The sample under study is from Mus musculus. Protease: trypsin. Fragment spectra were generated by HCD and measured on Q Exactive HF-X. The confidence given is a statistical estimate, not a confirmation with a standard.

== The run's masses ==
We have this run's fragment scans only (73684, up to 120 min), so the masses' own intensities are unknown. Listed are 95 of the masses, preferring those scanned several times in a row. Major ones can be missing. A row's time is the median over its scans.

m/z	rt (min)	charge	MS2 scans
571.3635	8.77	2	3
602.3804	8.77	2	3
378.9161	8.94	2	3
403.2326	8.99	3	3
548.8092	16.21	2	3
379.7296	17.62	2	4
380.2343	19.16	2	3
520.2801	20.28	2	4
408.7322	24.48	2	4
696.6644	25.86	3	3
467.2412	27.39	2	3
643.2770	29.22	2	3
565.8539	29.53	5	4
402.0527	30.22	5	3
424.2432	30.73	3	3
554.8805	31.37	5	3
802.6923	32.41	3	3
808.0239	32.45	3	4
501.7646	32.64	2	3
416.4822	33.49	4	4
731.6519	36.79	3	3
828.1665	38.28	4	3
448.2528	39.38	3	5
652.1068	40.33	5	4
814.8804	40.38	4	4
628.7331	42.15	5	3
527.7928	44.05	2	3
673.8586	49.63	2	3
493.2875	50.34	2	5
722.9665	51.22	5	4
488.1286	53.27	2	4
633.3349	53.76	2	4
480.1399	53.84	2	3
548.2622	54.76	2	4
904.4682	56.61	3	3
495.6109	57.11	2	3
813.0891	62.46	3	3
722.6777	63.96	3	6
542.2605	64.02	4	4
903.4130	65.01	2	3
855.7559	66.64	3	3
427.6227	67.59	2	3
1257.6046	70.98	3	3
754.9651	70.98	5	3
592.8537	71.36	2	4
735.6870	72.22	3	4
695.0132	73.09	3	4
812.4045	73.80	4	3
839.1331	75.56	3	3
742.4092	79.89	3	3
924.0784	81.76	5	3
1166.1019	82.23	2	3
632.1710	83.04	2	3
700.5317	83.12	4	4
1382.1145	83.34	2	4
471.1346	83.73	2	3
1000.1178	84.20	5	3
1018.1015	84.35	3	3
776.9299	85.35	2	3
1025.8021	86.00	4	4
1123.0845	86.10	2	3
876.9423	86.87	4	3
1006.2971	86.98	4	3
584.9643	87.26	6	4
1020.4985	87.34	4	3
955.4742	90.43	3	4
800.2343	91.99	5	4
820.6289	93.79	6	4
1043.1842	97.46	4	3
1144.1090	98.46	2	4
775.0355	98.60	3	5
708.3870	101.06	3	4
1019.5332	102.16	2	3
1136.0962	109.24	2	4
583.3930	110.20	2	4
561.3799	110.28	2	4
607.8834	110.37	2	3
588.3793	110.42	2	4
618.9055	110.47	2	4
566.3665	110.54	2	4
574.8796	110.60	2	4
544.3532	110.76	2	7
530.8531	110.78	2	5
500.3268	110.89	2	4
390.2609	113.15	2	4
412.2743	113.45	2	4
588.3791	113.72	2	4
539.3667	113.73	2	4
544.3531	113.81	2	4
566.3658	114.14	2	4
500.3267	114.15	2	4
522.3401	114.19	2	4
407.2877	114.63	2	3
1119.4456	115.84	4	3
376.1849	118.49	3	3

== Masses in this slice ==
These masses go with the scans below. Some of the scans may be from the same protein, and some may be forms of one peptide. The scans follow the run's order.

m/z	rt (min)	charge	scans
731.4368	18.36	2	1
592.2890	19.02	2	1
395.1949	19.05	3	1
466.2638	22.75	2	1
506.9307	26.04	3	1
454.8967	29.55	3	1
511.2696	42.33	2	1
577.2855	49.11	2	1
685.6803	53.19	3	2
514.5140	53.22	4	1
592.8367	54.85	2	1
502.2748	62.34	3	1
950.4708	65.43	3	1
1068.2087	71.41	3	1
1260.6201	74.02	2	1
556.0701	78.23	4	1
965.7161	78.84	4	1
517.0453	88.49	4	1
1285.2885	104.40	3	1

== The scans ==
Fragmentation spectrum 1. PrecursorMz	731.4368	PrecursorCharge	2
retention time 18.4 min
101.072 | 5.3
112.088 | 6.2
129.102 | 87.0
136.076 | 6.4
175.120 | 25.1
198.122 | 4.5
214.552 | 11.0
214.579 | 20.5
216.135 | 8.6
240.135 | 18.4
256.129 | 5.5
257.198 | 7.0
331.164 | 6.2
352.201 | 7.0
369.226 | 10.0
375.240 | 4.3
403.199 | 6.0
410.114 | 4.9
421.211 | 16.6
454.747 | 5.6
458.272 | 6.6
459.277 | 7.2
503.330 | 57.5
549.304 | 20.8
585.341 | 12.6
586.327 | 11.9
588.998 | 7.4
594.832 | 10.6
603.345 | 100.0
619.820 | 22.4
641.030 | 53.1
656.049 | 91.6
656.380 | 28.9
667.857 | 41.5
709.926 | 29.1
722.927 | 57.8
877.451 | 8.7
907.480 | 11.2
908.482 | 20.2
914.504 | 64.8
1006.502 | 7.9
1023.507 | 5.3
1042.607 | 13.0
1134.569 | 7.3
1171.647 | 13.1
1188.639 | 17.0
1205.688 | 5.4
Assignment: KKPNATRPVTPPR
Certainty: 0.50
Source protein: Isoform 2 of Serine/threonine-protein phosphatase PP1-gamma catalytic subunit (Ppp1cc, P63087-2) (or a close relative), if the peptide is right
Ion assignments:
175.12 y1+
369.23 y3+
1205.69 y11+
603.35 y11++
257.20 b2+
352.20 y3-NH3+
594.83 y11-NH3++
722.93 parent-NH3++
112.09 immonium R-NH3

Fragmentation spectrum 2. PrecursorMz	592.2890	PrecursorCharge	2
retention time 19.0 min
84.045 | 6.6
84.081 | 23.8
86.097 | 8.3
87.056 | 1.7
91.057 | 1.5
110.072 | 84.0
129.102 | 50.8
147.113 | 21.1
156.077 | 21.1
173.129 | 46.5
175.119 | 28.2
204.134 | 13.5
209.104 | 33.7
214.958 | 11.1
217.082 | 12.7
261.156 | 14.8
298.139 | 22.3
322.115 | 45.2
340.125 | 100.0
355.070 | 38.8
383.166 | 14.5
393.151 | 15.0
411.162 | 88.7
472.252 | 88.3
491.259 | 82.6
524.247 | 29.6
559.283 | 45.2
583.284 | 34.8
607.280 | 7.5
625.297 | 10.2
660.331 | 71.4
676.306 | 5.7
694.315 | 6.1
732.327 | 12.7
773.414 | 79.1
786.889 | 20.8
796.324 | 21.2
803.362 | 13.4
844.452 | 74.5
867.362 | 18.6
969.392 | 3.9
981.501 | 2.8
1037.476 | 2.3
Assignment: SDHALTSPGGGGK
Certainty: 0.99
Source protein: Nuclear receptor corepressor 2 (Ncor2, Q9WU42)
Ion assignments:
147.11 y1+
204.13 y2+
261.16 y3+
472.25 y6+
559.28 y7+
660.33 y8+
773.41 y9+
844.45 y10+
491.26 y11++
340.13 b3+
411.16 b4+
524.25 b5+
625.30 b6+
129.10 y1-H2O+
322.12 b3-H2O+
393.15 b4-H2O+
607.28 b6-H2O+
694.32 b7-H2O+
383.17 a4+
583.28 parent-H2O++
209.10 internal HA
84.08 immonium K-NH3
86.10 immonium L/I
110.07 immonium H

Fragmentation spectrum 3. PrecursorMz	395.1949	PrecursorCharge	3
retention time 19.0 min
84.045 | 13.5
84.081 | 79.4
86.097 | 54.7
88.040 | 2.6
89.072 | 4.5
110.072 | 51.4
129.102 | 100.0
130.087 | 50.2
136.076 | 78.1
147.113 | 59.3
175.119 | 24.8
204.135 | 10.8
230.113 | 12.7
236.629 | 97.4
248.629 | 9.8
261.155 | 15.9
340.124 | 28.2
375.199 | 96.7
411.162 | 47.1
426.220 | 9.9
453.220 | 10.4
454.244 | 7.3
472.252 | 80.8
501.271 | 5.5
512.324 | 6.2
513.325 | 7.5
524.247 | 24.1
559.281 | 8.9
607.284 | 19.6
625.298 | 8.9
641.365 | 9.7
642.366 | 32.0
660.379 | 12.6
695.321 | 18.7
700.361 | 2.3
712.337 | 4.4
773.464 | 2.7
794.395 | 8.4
Same neutral mass as scan 2, in a different charge state and at about the same time. Recurring here: scan 2's b4+, b5+, b6+, y1+, y2+, y3+, y6+ and y7+.
Assignment: SDHALTSPGGGGK
Certainty: 0.99
Source protein: Nuclear receptor corepressor 2 (Ncor2, Q9WU42)
Ion assignments:
147.11 y1+
204.14 y2+
261.16 y3+
375.20 y5+
472.25 y6+
236.63 y6++
559.28 y7+
340.12 b3+
411.16 b4+
524.25 b5+
625.30 b6+
129.10 y1-H2O+
130.09 y1-NH3+
607.28 b6-H2O+
84.08 immonium K-NH3
86.10 immonium L/I
88.04 immonium D
110.07 immonium H

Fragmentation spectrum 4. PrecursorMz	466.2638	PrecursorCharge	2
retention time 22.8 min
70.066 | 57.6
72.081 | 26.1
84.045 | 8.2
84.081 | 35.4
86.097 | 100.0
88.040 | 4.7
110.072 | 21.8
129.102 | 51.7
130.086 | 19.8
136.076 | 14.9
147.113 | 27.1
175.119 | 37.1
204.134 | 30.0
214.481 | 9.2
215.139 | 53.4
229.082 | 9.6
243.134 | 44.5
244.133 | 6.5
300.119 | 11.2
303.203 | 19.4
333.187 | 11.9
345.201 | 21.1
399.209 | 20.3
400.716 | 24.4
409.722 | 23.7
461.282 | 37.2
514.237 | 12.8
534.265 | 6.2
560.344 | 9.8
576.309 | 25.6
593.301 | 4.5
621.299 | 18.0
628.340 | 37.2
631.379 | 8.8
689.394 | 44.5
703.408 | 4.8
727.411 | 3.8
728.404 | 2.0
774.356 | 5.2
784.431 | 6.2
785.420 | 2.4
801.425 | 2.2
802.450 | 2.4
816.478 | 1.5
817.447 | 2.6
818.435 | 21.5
Assignment: IELDKSAR
Certainty: 0.99
Source protein: Histone deacetylase complex subunit SAP30 (Sap30, O88574)
Ion assignments:
175.12 y1+
333.19 y3+
461.28 y4+
576.31 y5+
689.39 y6+
345.20 y6++
818.44 y7+
409.72 y7++
243.13 b2+
400.72 y7-H2O++
215.14 a2+
84.05 immonium E-H2O
84.08 immonium K-NH3
86.10 immonium L/I
88.04 immonium D
Probable co-eluting peptide: YRDVSPYDHSR (3+), giving y3+ 399.21, y4+ 514.24, b4+ 534.27, b5+ 621.30, y6+ 774.36

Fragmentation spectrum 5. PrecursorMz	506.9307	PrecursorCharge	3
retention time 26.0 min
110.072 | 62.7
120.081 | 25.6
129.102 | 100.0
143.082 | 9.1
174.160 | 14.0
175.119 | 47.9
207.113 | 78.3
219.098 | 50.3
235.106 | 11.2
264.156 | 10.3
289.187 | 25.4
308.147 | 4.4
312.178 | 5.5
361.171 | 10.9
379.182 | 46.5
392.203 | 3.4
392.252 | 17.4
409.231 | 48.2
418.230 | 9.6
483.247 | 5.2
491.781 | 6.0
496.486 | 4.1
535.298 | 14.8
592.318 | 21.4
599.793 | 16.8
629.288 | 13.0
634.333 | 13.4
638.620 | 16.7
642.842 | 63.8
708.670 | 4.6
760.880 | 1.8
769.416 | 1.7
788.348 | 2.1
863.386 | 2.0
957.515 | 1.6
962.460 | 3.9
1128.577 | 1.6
Assignment: SFTNSSNLTVHRR
Certainty: 0.90
Source protein: Zinc finger protein 296 (Znf296, E9Q6W4)
Ion assignments:
175.12 y1+
491.78 y8++
535.30 y9++
592.32 y10++
642.84 y11++
235.11 b2+
634.33 y11-NH3++
207.11 a2+
110.07 immonium H
120.08 immonium F

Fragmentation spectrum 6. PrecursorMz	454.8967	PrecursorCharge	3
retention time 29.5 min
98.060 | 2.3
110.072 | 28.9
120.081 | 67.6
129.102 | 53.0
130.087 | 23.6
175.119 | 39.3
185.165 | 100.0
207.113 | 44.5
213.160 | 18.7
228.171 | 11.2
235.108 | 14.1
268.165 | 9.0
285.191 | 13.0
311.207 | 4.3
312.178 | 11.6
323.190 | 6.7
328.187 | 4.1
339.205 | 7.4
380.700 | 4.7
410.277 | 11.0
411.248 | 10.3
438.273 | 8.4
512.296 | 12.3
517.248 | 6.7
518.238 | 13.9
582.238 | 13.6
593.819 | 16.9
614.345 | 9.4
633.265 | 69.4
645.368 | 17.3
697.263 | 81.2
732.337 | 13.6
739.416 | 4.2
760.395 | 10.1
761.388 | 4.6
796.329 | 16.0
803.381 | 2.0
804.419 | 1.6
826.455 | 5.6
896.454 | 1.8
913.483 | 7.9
Assignment: SFTNSSNLTVHR
Certainty: 0.99
Source protein: Zinc finger protein 296 (Znf296, E9Q6W4)
Ion assignments:
175.12 y1+
312.18 y2+
411.25 y3+
512.30 y4+
739.42 y6+
826.46 y7+
913.48 y8+
235.11 b2+
896.45 y8-NH3+
207.11 a2+
110.07 immonium H
120.08 immonium F

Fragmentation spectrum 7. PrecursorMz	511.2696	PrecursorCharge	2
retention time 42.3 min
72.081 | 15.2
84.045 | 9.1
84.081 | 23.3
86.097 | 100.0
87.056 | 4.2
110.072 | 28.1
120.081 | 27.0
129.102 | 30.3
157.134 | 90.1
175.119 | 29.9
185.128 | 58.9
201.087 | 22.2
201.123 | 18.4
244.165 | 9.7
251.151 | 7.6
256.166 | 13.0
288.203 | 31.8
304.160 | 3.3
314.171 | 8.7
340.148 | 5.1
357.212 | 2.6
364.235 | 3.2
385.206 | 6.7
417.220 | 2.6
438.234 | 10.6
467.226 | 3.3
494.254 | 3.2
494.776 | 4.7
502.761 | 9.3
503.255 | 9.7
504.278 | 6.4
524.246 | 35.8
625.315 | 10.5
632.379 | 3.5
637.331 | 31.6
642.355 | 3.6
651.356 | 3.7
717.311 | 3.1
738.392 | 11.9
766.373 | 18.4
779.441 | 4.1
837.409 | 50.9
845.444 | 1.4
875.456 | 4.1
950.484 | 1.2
Assignment: ALAELGYER
Certainty: 0.99
Source protein: Myb/SANT-like DNA-binding domain-containing protein 2 (Msantd2, Q6NZR2)
Ion assignments:
175.12 y1+
304.16 y2+
467.23 y3+
524.25 y4+
637.33 y5+
766.37 y6+
837.41 y7+
185.13 b2+
256.17 b3+
385.21 b4+
157.13 a2+
357.21 a4+
502.76 parent-NH3++
201.09 internal AE
314.17 internal LAE
84.05 immonium E-H2O
86.10 immonium L/I

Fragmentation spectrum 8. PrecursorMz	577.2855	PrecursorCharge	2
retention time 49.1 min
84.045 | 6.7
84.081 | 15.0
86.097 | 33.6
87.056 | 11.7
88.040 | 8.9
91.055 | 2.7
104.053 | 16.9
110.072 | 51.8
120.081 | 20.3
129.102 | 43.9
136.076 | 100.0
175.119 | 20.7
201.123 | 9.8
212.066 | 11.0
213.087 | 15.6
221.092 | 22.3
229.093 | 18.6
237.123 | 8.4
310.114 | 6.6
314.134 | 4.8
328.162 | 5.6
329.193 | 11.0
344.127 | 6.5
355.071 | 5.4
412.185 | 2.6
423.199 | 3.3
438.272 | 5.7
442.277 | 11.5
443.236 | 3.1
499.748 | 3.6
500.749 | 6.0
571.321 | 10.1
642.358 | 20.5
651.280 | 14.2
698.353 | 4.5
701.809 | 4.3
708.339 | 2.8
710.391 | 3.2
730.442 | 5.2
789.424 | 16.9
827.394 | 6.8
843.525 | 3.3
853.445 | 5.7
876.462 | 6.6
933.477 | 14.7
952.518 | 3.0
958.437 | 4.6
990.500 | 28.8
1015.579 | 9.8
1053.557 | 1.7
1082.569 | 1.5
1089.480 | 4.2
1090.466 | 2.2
Assignment: YGGSFAELGPR
Certainty: 0.99
Source protein: Lysine-specific demethylase 6B (Kdm6b, Q5NCY0)
Ion assignments:
175.12 y1+
329.19 y3+
442.28 y4+
571.32 y5+
642.36 y6+
789.42 y7+
876.46 y8+
933.48 y9+
990.50 y10+
221.09 b2+
84.05 immonium E-H2O
86.10 immonium L/I
120.08 immonium F
136.08 immonium Y
Probable co-eluting peptide: NNVTPDMMEEMYKK (3+), giving b2+ 229.09, b3+ 328.16, y3+ 438.27, y5+ 698.35, y6+ 827.39, y7+ 958.44, y8+ 1089.48

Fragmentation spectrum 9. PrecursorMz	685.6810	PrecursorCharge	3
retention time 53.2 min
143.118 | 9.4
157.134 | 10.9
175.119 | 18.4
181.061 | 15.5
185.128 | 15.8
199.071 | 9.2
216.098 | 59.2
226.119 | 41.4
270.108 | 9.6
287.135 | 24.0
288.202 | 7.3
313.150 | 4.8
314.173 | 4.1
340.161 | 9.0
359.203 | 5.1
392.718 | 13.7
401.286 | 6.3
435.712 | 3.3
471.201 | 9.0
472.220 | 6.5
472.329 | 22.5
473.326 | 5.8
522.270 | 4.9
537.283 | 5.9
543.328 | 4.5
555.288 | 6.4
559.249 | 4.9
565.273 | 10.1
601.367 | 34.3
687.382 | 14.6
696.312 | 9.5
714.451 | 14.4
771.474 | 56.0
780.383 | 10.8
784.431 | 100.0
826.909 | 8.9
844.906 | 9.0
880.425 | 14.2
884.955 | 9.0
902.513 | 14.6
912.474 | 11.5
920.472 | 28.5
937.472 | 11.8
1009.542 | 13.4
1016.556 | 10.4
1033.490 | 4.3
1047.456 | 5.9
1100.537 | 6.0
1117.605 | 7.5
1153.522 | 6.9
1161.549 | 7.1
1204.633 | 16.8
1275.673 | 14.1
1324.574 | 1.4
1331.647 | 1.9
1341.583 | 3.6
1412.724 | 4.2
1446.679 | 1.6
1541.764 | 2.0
Assignment: SQAVQEHASTNMGLEAIIR
Certainty: 0.99
Source protein: Nuclear receptor corepressor 2 (Ncor2, Q9WU42)
Ion assignments:
175.12 y1+
288.20 y2+
401.29 y3+
472.33 y4+
601.37 y5+
714.45 y6+
771.47 y7+
902.51 y8+
1016.56 y9+
1117.61 y10+
1204.63 y11+
1275.67 y12+
1412.72 y13+
1541.76 y14+
884.96 y16++
920.47 y17++
216.10 b2+
287.14 b3+
1153.52 b11+
1341.58 b13+
826.91 y15-NH3++
199.07 b2-NH3+
270.11 b3-NH3+
157.13 internal AI-CO
185.13 internal AI
314.17 internal LEA

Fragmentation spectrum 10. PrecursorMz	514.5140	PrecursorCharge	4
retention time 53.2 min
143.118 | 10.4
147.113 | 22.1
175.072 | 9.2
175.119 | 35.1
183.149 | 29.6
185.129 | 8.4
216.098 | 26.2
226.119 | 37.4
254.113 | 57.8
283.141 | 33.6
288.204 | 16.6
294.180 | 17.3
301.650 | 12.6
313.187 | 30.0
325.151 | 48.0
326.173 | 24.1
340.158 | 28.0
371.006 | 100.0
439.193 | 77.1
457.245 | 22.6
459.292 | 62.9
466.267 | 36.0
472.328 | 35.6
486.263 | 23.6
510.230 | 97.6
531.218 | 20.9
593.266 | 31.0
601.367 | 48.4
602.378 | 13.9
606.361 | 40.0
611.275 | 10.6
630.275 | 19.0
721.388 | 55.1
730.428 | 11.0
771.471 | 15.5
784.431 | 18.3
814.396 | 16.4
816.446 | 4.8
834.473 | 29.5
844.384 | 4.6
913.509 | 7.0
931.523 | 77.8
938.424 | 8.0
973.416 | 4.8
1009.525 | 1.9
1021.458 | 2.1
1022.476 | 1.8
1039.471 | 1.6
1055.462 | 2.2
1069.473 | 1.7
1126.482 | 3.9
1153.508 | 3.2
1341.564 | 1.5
The same neutral mass as scan 9, in a different charge state and at about the same time. The peaks in common include that scan's b2+, b11+, b13+, y1+, y2+, y4+, y5+ and y7+.
Assignment: SQAVQEHASTNMGLEAIIR
Certainty: 0.90
Source protein: Nuclear receptor corepressor 2 (Ncor2, Q9WU42)
Ion assignments:
175.12 y1+
288.20 y2+
472.33 y4+
601.37 y5+
771.47 y7+
216.10 b2+
938.42 b9+
1039.47 b10+
1153.51 b11+
1341.56 b13+
1021.46 b10-H2O+
Probable co-eluting peptide: TYHEVVDEIYFK (3+), giving y1+ 147.11, y2+ 294.18, y3+ 457.25, b4+ 531.22, y6+ 814.40, b7+ 844.38

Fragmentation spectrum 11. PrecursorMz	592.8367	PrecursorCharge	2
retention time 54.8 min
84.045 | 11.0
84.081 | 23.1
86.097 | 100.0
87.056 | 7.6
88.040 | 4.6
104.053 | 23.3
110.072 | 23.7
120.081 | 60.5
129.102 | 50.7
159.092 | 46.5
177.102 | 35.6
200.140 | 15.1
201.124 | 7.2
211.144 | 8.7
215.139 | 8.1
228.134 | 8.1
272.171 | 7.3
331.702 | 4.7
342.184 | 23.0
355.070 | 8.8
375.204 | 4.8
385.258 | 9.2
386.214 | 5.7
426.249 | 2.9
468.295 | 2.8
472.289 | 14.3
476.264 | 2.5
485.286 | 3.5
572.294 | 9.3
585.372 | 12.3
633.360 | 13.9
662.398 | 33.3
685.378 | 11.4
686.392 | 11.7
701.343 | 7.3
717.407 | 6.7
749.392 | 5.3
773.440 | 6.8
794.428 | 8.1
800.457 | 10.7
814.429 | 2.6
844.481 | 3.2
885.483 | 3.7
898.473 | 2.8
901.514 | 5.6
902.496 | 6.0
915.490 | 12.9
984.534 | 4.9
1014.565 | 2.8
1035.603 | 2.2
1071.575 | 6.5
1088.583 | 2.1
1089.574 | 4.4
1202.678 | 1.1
Assignment: LGVDNTLSPIR
Certainty: 0.99
Source protein: Origin recognition complex subunit 1 (Orc1, Q9Z1N2)
Ion assignments:
385.26 y3+
472.29 y4+
585.37 y5+
800.46 y7+
915.49 y8+
1014.57 y9+
1071.58 y10+
898.47 y8-NH3+
86.10 immonium L/I
87.06 immonium N
88.04 immonium D
Probable co-eluting peptide: MPLPAPALGHQPPPVPR (3+), giving y2+ 272.17, b3+ 342.18, y4+ 468.30, y6+ 662.40, y9+ 984.53

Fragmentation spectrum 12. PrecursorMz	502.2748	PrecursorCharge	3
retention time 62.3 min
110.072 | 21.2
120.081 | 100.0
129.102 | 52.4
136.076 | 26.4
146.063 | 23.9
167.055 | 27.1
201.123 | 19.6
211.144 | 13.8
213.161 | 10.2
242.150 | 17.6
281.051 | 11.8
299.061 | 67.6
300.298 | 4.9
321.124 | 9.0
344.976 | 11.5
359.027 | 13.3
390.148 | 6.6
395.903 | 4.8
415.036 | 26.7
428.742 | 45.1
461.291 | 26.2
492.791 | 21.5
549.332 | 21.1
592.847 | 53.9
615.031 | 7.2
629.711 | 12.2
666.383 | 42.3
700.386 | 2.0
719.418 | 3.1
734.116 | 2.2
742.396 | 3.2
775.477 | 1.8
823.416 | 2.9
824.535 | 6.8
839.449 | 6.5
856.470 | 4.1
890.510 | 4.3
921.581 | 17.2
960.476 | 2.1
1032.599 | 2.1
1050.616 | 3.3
Assignment: [Acetyl]-MFSLKPPRPSFR
Certainty: 0.90
Source protein: Myotubularin-related protein 10 (Mtmr10, Q7TPM9)
Ion assignments:
856.47 y7+
428.74 y7++
492.79 y8++
549.33 y9++
592.85 y10++
666.38 y11++
321.12 b2+
742.40 y6-NH3+
839.45 y7-NH3+
390.15 b3-H2O+
146.06 a1+
201.12 internal SL
120.08 immonium F

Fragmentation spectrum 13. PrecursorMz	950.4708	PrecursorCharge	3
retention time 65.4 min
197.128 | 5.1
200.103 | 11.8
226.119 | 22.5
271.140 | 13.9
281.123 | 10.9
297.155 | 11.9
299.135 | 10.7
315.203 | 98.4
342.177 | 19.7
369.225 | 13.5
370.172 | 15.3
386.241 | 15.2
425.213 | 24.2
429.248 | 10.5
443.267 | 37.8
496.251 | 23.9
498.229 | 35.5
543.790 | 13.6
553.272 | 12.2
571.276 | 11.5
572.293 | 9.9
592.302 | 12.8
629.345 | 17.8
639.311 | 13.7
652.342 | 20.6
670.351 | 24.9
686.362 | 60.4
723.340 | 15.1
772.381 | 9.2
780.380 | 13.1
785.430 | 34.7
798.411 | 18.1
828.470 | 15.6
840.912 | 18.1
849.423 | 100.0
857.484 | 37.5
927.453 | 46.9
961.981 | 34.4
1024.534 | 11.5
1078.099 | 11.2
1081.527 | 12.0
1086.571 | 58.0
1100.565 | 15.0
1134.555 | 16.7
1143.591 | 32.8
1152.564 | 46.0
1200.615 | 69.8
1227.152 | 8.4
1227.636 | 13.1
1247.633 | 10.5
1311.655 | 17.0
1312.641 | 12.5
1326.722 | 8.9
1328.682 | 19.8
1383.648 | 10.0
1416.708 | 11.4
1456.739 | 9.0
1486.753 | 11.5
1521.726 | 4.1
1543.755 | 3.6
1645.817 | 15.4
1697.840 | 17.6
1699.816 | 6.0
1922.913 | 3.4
Assignment: AGAAATAGVQEPGAPGSGAQGGPGFVGWGAPAK
Certainty: 0.99
Source protein: Zinc finger protein 296 (Znf296, E9Q6W4)
Ion assignments:
315.20 y3+
386.24 y4+
629.35 y6+
686.36 y7+
785.43 y8+
1086.57 y11+
543.79 y11++
1143.59 y12+
1200.62 y13+
1328.68 y14+
1456.74 y16+
1543.76 y17+
772.38 y17++
1697.84 y19+
849.42 y19++
961.98 y22++
200.10 b3+
271.14 b4+
342.18 b5+
670.35 b9+
798.41 b10+
927.45 b11+
1081.53 b13+
1152.56 b14+
1521.73 b19+
592.30 y13-NH3++
1311.66 y14-NH3+
840.91 y19-NH3++
425.21 b6-H2O+
496.25 b7-H2O+
553.27 b8-H2O+
652.34 b9-H2O+
1134.56 b14-H2O+
226.12 internal PGA
297.16 internal GAPA
299.14 internal PGSG
370.17 internal PGSGA
498.23 internal PGSGAQ

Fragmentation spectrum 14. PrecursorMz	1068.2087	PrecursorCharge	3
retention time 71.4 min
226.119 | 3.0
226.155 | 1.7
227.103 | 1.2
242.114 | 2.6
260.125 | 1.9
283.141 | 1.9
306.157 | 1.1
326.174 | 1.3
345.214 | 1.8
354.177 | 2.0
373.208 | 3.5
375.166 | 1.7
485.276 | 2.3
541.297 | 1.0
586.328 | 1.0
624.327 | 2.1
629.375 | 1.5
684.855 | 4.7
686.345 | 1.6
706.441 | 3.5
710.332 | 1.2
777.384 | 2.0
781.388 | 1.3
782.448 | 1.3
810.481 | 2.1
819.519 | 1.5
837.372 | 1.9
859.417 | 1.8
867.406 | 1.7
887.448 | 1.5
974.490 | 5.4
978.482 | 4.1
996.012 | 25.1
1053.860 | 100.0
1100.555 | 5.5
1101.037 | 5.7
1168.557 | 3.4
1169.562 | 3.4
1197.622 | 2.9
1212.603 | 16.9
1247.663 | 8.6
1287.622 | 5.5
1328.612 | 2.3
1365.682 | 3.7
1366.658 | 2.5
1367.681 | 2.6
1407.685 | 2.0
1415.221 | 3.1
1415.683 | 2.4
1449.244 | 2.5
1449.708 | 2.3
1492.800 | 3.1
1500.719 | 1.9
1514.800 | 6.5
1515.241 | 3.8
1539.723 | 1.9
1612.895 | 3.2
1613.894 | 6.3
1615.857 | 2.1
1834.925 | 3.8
Assignment: TPLTNRVWEDRPSSAGSTPFPYNPLIMR
Certainty: 0.90
Source protein: Nuclear receptor corepressor 2 (Ncor2, Q9WU42)
Ion assignments:
306.16 y2+
629.38 y5+
1247.66 y10+
624.33 y10++
1834.93 y17+
996.01 y18++
782.45 b7+
1212.60 b10+
684.86 b11++
978.48 b18++
1100.56 b20++
1287.62 b23++
1449.24 b26++
375.17 internal PYN
Probable co-eluting peptide: TTGIVM[Oxidation]DSGDGVTHTVPIYEGYALPHAILR (3+), giving b3+ 260.13, b4+ 373.21, y6+ 706.44, y7+ 819.52, y14+ 1612.90

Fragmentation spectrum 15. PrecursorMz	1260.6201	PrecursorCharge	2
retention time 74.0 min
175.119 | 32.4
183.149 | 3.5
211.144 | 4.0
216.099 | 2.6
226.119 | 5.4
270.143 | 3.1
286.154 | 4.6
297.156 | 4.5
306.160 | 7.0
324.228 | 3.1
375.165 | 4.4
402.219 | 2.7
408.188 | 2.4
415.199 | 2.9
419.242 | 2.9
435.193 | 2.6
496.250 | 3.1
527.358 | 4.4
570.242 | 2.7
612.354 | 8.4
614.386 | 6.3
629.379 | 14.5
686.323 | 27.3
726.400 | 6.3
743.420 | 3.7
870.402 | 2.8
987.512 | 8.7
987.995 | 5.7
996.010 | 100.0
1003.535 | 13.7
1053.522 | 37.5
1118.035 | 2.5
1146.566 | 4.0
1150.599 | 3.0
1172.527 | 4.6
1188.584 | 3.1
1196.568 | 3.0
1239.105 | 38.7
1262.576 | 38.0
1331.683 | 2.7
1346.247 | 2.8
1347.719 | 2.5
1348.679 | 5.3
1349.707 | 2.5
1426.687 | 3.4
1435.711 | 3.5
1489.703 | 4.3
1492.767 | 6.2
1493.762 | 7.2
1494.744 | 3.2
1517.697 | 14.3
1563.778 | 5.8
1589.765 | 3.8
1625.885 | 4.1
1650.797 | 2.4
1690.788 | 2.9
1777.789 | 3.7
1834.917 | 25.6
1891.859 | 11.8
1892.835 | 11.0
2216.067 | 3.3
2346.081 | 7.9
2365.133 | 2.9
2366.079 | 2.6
Relative to scan 14, the neutral mass is about 682.38 Da lighter. The peaks in common include scan 14's y2+, y5+, y17+ and y18++.
Assignment: VWEDRPSSAGSTPFPYNPLIMR
Certainty: 0.99
Source protein: Nuclear receptor corepressor 2 (Ncor2, Q9WU42)
Ion assignments:
175.12 y1+
306.16 y2+
419.24 y3+
629.38 y5+
743.42 y6+
1003.54 y8+
1150.60 y9+
1492.77 y13+
1563.78 y14+
1834.92 y17+
996.01 y18++
1053.52 y19++
1118.04 y20++
286.15 b2+
415.20 b3+
686.32 b5+
870.40 b7+
1172.53 b11+
1517.70 b14+
1777.79 b16+
1891.86 b17+
402.22 y3-NH3+
612.35 y5-NH3+
726.40 y6-NH3+
1331.68 y11-NH3+
1489.70 a14+
183.15 internal PL-CO
211.14 internal PL
216.10 internal SAG
324.23 internal PLI
375.17 internal PYN
408.19 internal FPY
1493.76 y13+ 13C

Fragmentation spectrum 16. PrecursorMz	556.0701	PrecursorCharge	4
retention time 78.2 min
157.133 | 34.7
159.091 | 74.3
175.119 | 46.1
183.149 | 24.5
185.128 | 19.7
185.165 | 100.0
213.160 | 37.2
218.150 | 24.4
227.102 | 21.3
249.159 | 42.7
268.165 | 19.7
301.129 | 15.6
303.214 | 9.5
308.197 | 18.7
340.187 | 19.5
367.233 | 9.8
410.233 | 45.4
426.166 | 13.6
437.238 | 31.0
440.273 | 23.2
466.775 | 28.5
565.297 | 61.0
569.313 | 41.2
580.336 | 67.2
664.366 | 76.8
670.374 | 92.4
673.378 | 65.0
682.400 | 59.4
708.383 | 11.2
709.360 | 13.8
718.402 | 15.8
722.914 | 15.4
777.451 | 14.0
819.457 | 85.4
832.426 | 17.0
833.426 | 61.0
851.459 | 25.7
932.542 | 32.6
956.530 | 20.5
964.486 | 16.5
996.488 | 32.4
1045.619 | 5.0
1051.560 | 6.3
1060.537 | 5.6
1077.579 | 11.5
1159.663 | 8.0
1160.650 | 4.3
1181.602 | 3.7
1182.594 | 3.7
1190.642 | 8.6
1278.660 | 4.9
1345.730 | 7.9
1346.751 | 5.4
Assignment: VLPPLEQVWNLLHLEHKR
Certainty: 0.99
Source protein: Lysine-specific demethylase 6B (Kdm6b, Q5NCY0)
Ion assignments:
175.12 y1+
303.21 y2+
440.27 y3+
569.31 y4+
682.40 y5+
819.46 y6+
410.23 y6++
932.54 y7+
466.78 y7++
1045.62 y8+
1159.66 y9+
580.34 y9++
673.38 y10++
722.91 y11++
851.46 y13++
956.53 y15++
670.37 y16+++
213.16 b2+
777.45 b7+
664.37 y10-H2O++
185.17 a2+
301.13 internal WN
308.20 internal LPP
340.19 internal PLE
437.24 internal PPLE
565.30 internal PPLEQ
159.09 immonium W

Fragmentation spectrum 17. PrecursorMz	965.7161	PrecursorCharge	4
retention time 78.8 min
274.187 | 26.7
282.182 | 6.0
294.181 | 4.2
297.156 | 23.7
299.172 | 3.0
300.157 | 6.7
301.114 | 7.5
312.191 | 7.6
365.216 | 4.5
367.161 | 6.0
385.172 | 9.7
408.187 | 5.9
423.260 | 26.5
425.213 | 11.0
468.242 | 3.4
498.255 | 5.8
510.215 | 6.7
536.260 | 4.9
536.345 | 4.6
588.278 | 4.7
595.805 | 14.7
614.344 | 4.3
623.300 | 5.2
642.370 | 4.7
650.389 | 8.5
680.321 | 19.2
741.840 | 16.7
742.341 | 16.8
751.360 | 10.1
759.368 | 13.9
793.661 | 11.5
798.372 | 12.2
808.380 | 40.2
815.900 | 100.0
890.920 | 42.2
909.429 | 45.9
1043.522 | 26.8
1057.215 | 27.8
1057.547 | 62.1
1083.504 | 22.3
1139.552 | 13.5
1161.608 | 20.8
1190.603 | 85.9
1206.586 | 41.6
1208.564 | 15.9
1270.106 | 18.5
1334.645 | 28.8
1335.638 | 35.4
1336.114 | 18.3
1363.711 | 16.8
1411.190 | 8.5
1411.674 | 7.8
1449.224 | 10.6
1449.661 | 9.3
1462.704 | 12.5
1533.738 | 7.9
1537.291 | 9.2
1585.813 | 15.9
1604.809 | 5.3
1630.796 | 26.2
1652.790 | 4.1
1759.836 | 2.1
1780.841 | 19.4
Assignment: LNTHNRNEPEYNIGQPGTEIFNMPAITGAGLMTCR
Certainty: 0.90
Source protein: Nuclear receptor corepressor 2 (Ncor2, Q9WU42)
Ion assignments:
510.22 y4+
623.30 y5+
680.32 y6+
751.36 y7+
808.38 y8+
909.43 y9+
1190.60 y12+
595.81 y12++
741.84 b12++
1652.79 b14+
1780.84 b15+
890.92 b15++
1139.55 b20++
1270.11 b22++
1335.64 b23++
282.18 internal PAI
299.17 internal IGQ
385.17 internal PGTE
498.26 internal PGTEI
742.34 b12++ 13C

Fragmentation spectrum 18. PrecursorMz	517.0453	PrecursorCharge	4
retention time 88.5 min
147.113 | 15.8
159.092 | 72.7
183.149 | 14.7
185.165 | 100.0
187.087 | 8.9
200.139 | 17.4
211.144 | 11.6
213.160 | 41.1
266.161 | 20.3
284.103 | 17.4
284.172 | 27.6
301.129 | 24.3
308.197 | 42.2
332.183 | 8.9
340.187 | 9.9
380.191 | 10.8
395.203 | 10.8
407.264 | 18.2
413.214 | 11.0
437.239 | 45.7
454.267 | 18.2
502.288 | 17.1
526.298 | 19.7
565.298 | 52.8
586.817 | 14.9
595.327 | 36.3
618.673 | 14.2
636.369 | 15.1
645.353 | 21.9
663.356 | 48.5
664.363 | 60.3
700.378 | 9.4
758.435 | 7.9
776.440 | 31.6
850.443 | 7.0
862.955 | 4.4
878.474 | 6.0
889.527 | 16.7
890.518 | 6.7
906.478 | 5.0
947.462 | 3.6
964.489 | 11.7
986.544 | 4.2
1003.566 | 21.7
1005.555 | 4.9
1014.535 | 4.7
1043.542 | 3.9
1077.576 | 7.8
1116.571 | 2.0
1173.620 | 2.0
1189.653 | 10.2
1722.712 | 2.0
Compared with scan 16, the neutral mass is about 156.10 Da lighter. Shared peaks include scan 16's b2+. Moved by the same mass: that scan's y2+ to 147.11 (y1+ here), y3+ to 284.17 (y2+ here), y4+ to 413.21 (y3+ here), y5+ to 526.30 (y4+ here), y6+ to 663.36 (y5+ here).
Assignment: VLPPLEQVWNLLHLEHK
Certainty: 0.99
Source protein: Lysine-specific demethylase 6B (Kdm6b, Q5NCY0)
Ion assignments:
147.11 y1+
284.17 y2+
413.21 y3+
526.30 y4+
663.36 y5+
332.18 y5++
776.44 y6+
889.53 y7+
1003.57 y8+
502.29 y8++
1189.65 y9+
595.33 y9++
878.47 y14++
213.16 b2+
407.26 b4+
266.16 y2-H2O+
395.20 y3-H2O+
645.35 y5-H2O+
758.44 y6-H2O+
986.54 y8-NH3+
586.82 y9-NH3++
700.38 y11-NH3++
185.17 a2+
183.15 internal LP-CO
211.14 internal LP
301.13 internal WN
308.20 internal LPP
340.19 internal PLE
380.19 internal HLE
437.24 internal PPLE
565.30 internal PPLEQ
664.36 internal PPLEQV
159.09 immonium W

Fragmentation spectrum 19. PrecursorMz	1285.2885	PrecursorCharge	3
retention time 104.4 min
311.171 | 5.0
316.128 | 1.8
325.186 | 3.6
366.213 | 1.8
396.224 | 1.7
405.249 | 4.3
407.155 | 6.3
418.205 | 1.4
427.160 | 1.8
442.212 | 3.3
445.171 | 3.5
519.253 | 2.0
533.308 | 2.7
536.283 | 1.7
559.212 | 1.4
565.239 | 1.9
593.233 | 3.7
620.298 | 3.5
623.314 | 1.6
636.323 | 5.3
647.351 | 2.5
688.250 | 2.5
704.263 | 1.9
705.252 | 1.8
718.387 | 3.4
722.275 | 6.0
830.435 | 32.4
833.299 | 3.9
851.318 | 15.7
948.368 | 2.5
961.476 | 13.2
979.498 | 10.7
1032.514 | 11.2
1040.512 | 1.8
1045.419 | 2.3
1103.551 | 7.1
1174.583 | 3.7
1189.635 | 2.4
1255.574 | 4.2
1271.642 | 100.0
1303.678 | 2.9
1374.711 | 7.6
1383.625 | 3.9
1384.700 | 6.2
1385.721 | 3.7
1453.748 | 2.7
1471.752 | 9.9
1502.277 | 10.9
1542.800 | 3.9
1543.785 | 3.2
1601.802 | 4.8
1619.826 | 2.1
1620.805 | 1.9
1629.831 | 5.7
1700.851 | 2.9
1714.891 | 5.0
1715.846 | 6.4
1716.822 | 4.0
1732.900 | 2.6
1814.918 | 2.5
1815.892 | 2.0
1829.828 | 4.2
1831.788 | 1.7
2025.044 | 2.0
Assignment: YDQWEEPPPLGANAFNPLNASASLPAAAMPITTADGR
Certainty: 0.99
Source protein: Nuclear receptor corepressor 2 (Ncor2, Q9WU42)
Ion assignments:
418.21 y4+
519.25 y5+
620.30 y6+
830.44 y8+
961.48 y9+
1032.51 y10+
1103.55 y11+
1174.58 y12+
1271.64 y13+
636.32 y13++
1384.70 y14+
1471.75 y15+
1542.80 y16+
1629.83 y17+
1700.85 y18+
1814.92 y19+
2025.04 y21+
1453.75 y30++
1502.28 y31++
407.16 b3+
593.23 b4+
722.28 b5+
851.32 b6+
948.37 b7+
1045.42 b8+
1255.57 b10+
1383.63 b12+
1829.83 b16+
1715.85 y34-NH3++
704.26 b5-H2O+
705.25 b5-NH3+
833.30 b6-H2O+
565.24 a4+
311.17 internal PAAA
316.13 internal WE
325.19 internal NPL
396.22 internal PLNA
405.25 internal PPPL
427.16 internal WEE-H2O
442.21 internal PAAAM
445.17 internal WEE
533.31 internal PPPLGA
559.21 internal DQWE

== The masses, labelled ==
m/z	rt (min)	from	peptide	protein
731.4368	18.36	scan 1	KKPNATRPVTPPR (uncertain)	Ppp1cc (or a close relative), if the peptide is right
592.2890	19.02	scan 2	SDHALTSPGGGGK	Ncor2
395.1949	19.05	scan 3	SDHALTSPGGGGK	Ncor2
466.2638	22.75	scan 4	IELDKSAR	Sap30
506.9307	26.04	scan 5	SFTNSSNLTVHRR	Znf296
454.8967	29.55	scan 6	SFTNSSNLTVHR	Znf296
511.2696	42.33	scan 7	ALAELGYER	Msantd2
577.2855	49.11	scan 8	YGGSFAELGPR	Kdm6b
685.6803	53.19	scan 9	SQAVQEHASTNMGLEAIIR	Ncor2
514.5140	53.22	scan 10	SQAVQEHASTNMGLEAIIR	Ncor2
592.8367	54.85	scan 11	LGVDNTLSPIR	Orc1
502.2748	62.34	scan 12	[Acetyl]-MFSLKPPRPSFR	Mtmr10
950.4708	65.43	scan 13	AGAAATAGVQEPGAPGSGAQGGPGFVGWGAPAK	Znf296
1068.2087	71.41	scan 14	TPLTNRVWEDRPSSAGSTPFPYNPLIMR	Ncor2
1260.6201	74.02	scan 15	VWEDRPSSAGSTPFPYNPLIMR	Ncor2
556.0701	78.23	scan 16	VLPPLEQVWNLLHLEHKR	Kdm6b
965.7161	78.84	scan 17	LNTHNRNEPEYNIGQPGTEIFNMPAITGAGLMTCR	Ncor2
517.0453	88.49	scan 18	VLPPLEQVWNLLHLEHK	Kdm6b
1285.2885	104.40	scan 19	YDQWEEPPPLGANAFNPLNASASLPAAAMPITTADGR	Ncor2

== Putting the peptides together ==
- Scans 2, 3, 9, 10, 14, 15, 17 and 19: 6 peptides of Nuclear receptor corepressor 2 (Ncor2, Q9WU42). These scans cover residues 2248-2301, 2308-2357 and 2398-2425 of its 2472 residues.
- Scans 5, 6 and 13: 3 peptides of Zinc finger protein 296 (Znf296, E9Q6W4). These scans cover residues 306-338 and 368-380 of its 445 residues.
- Scans 8, 16 and 18: 3 peptides of Lysine-specific demethylase 6B (Kdm6b, Q5NCY0). These scans cover residues 136-146 and 169-186 of its 1641 residues.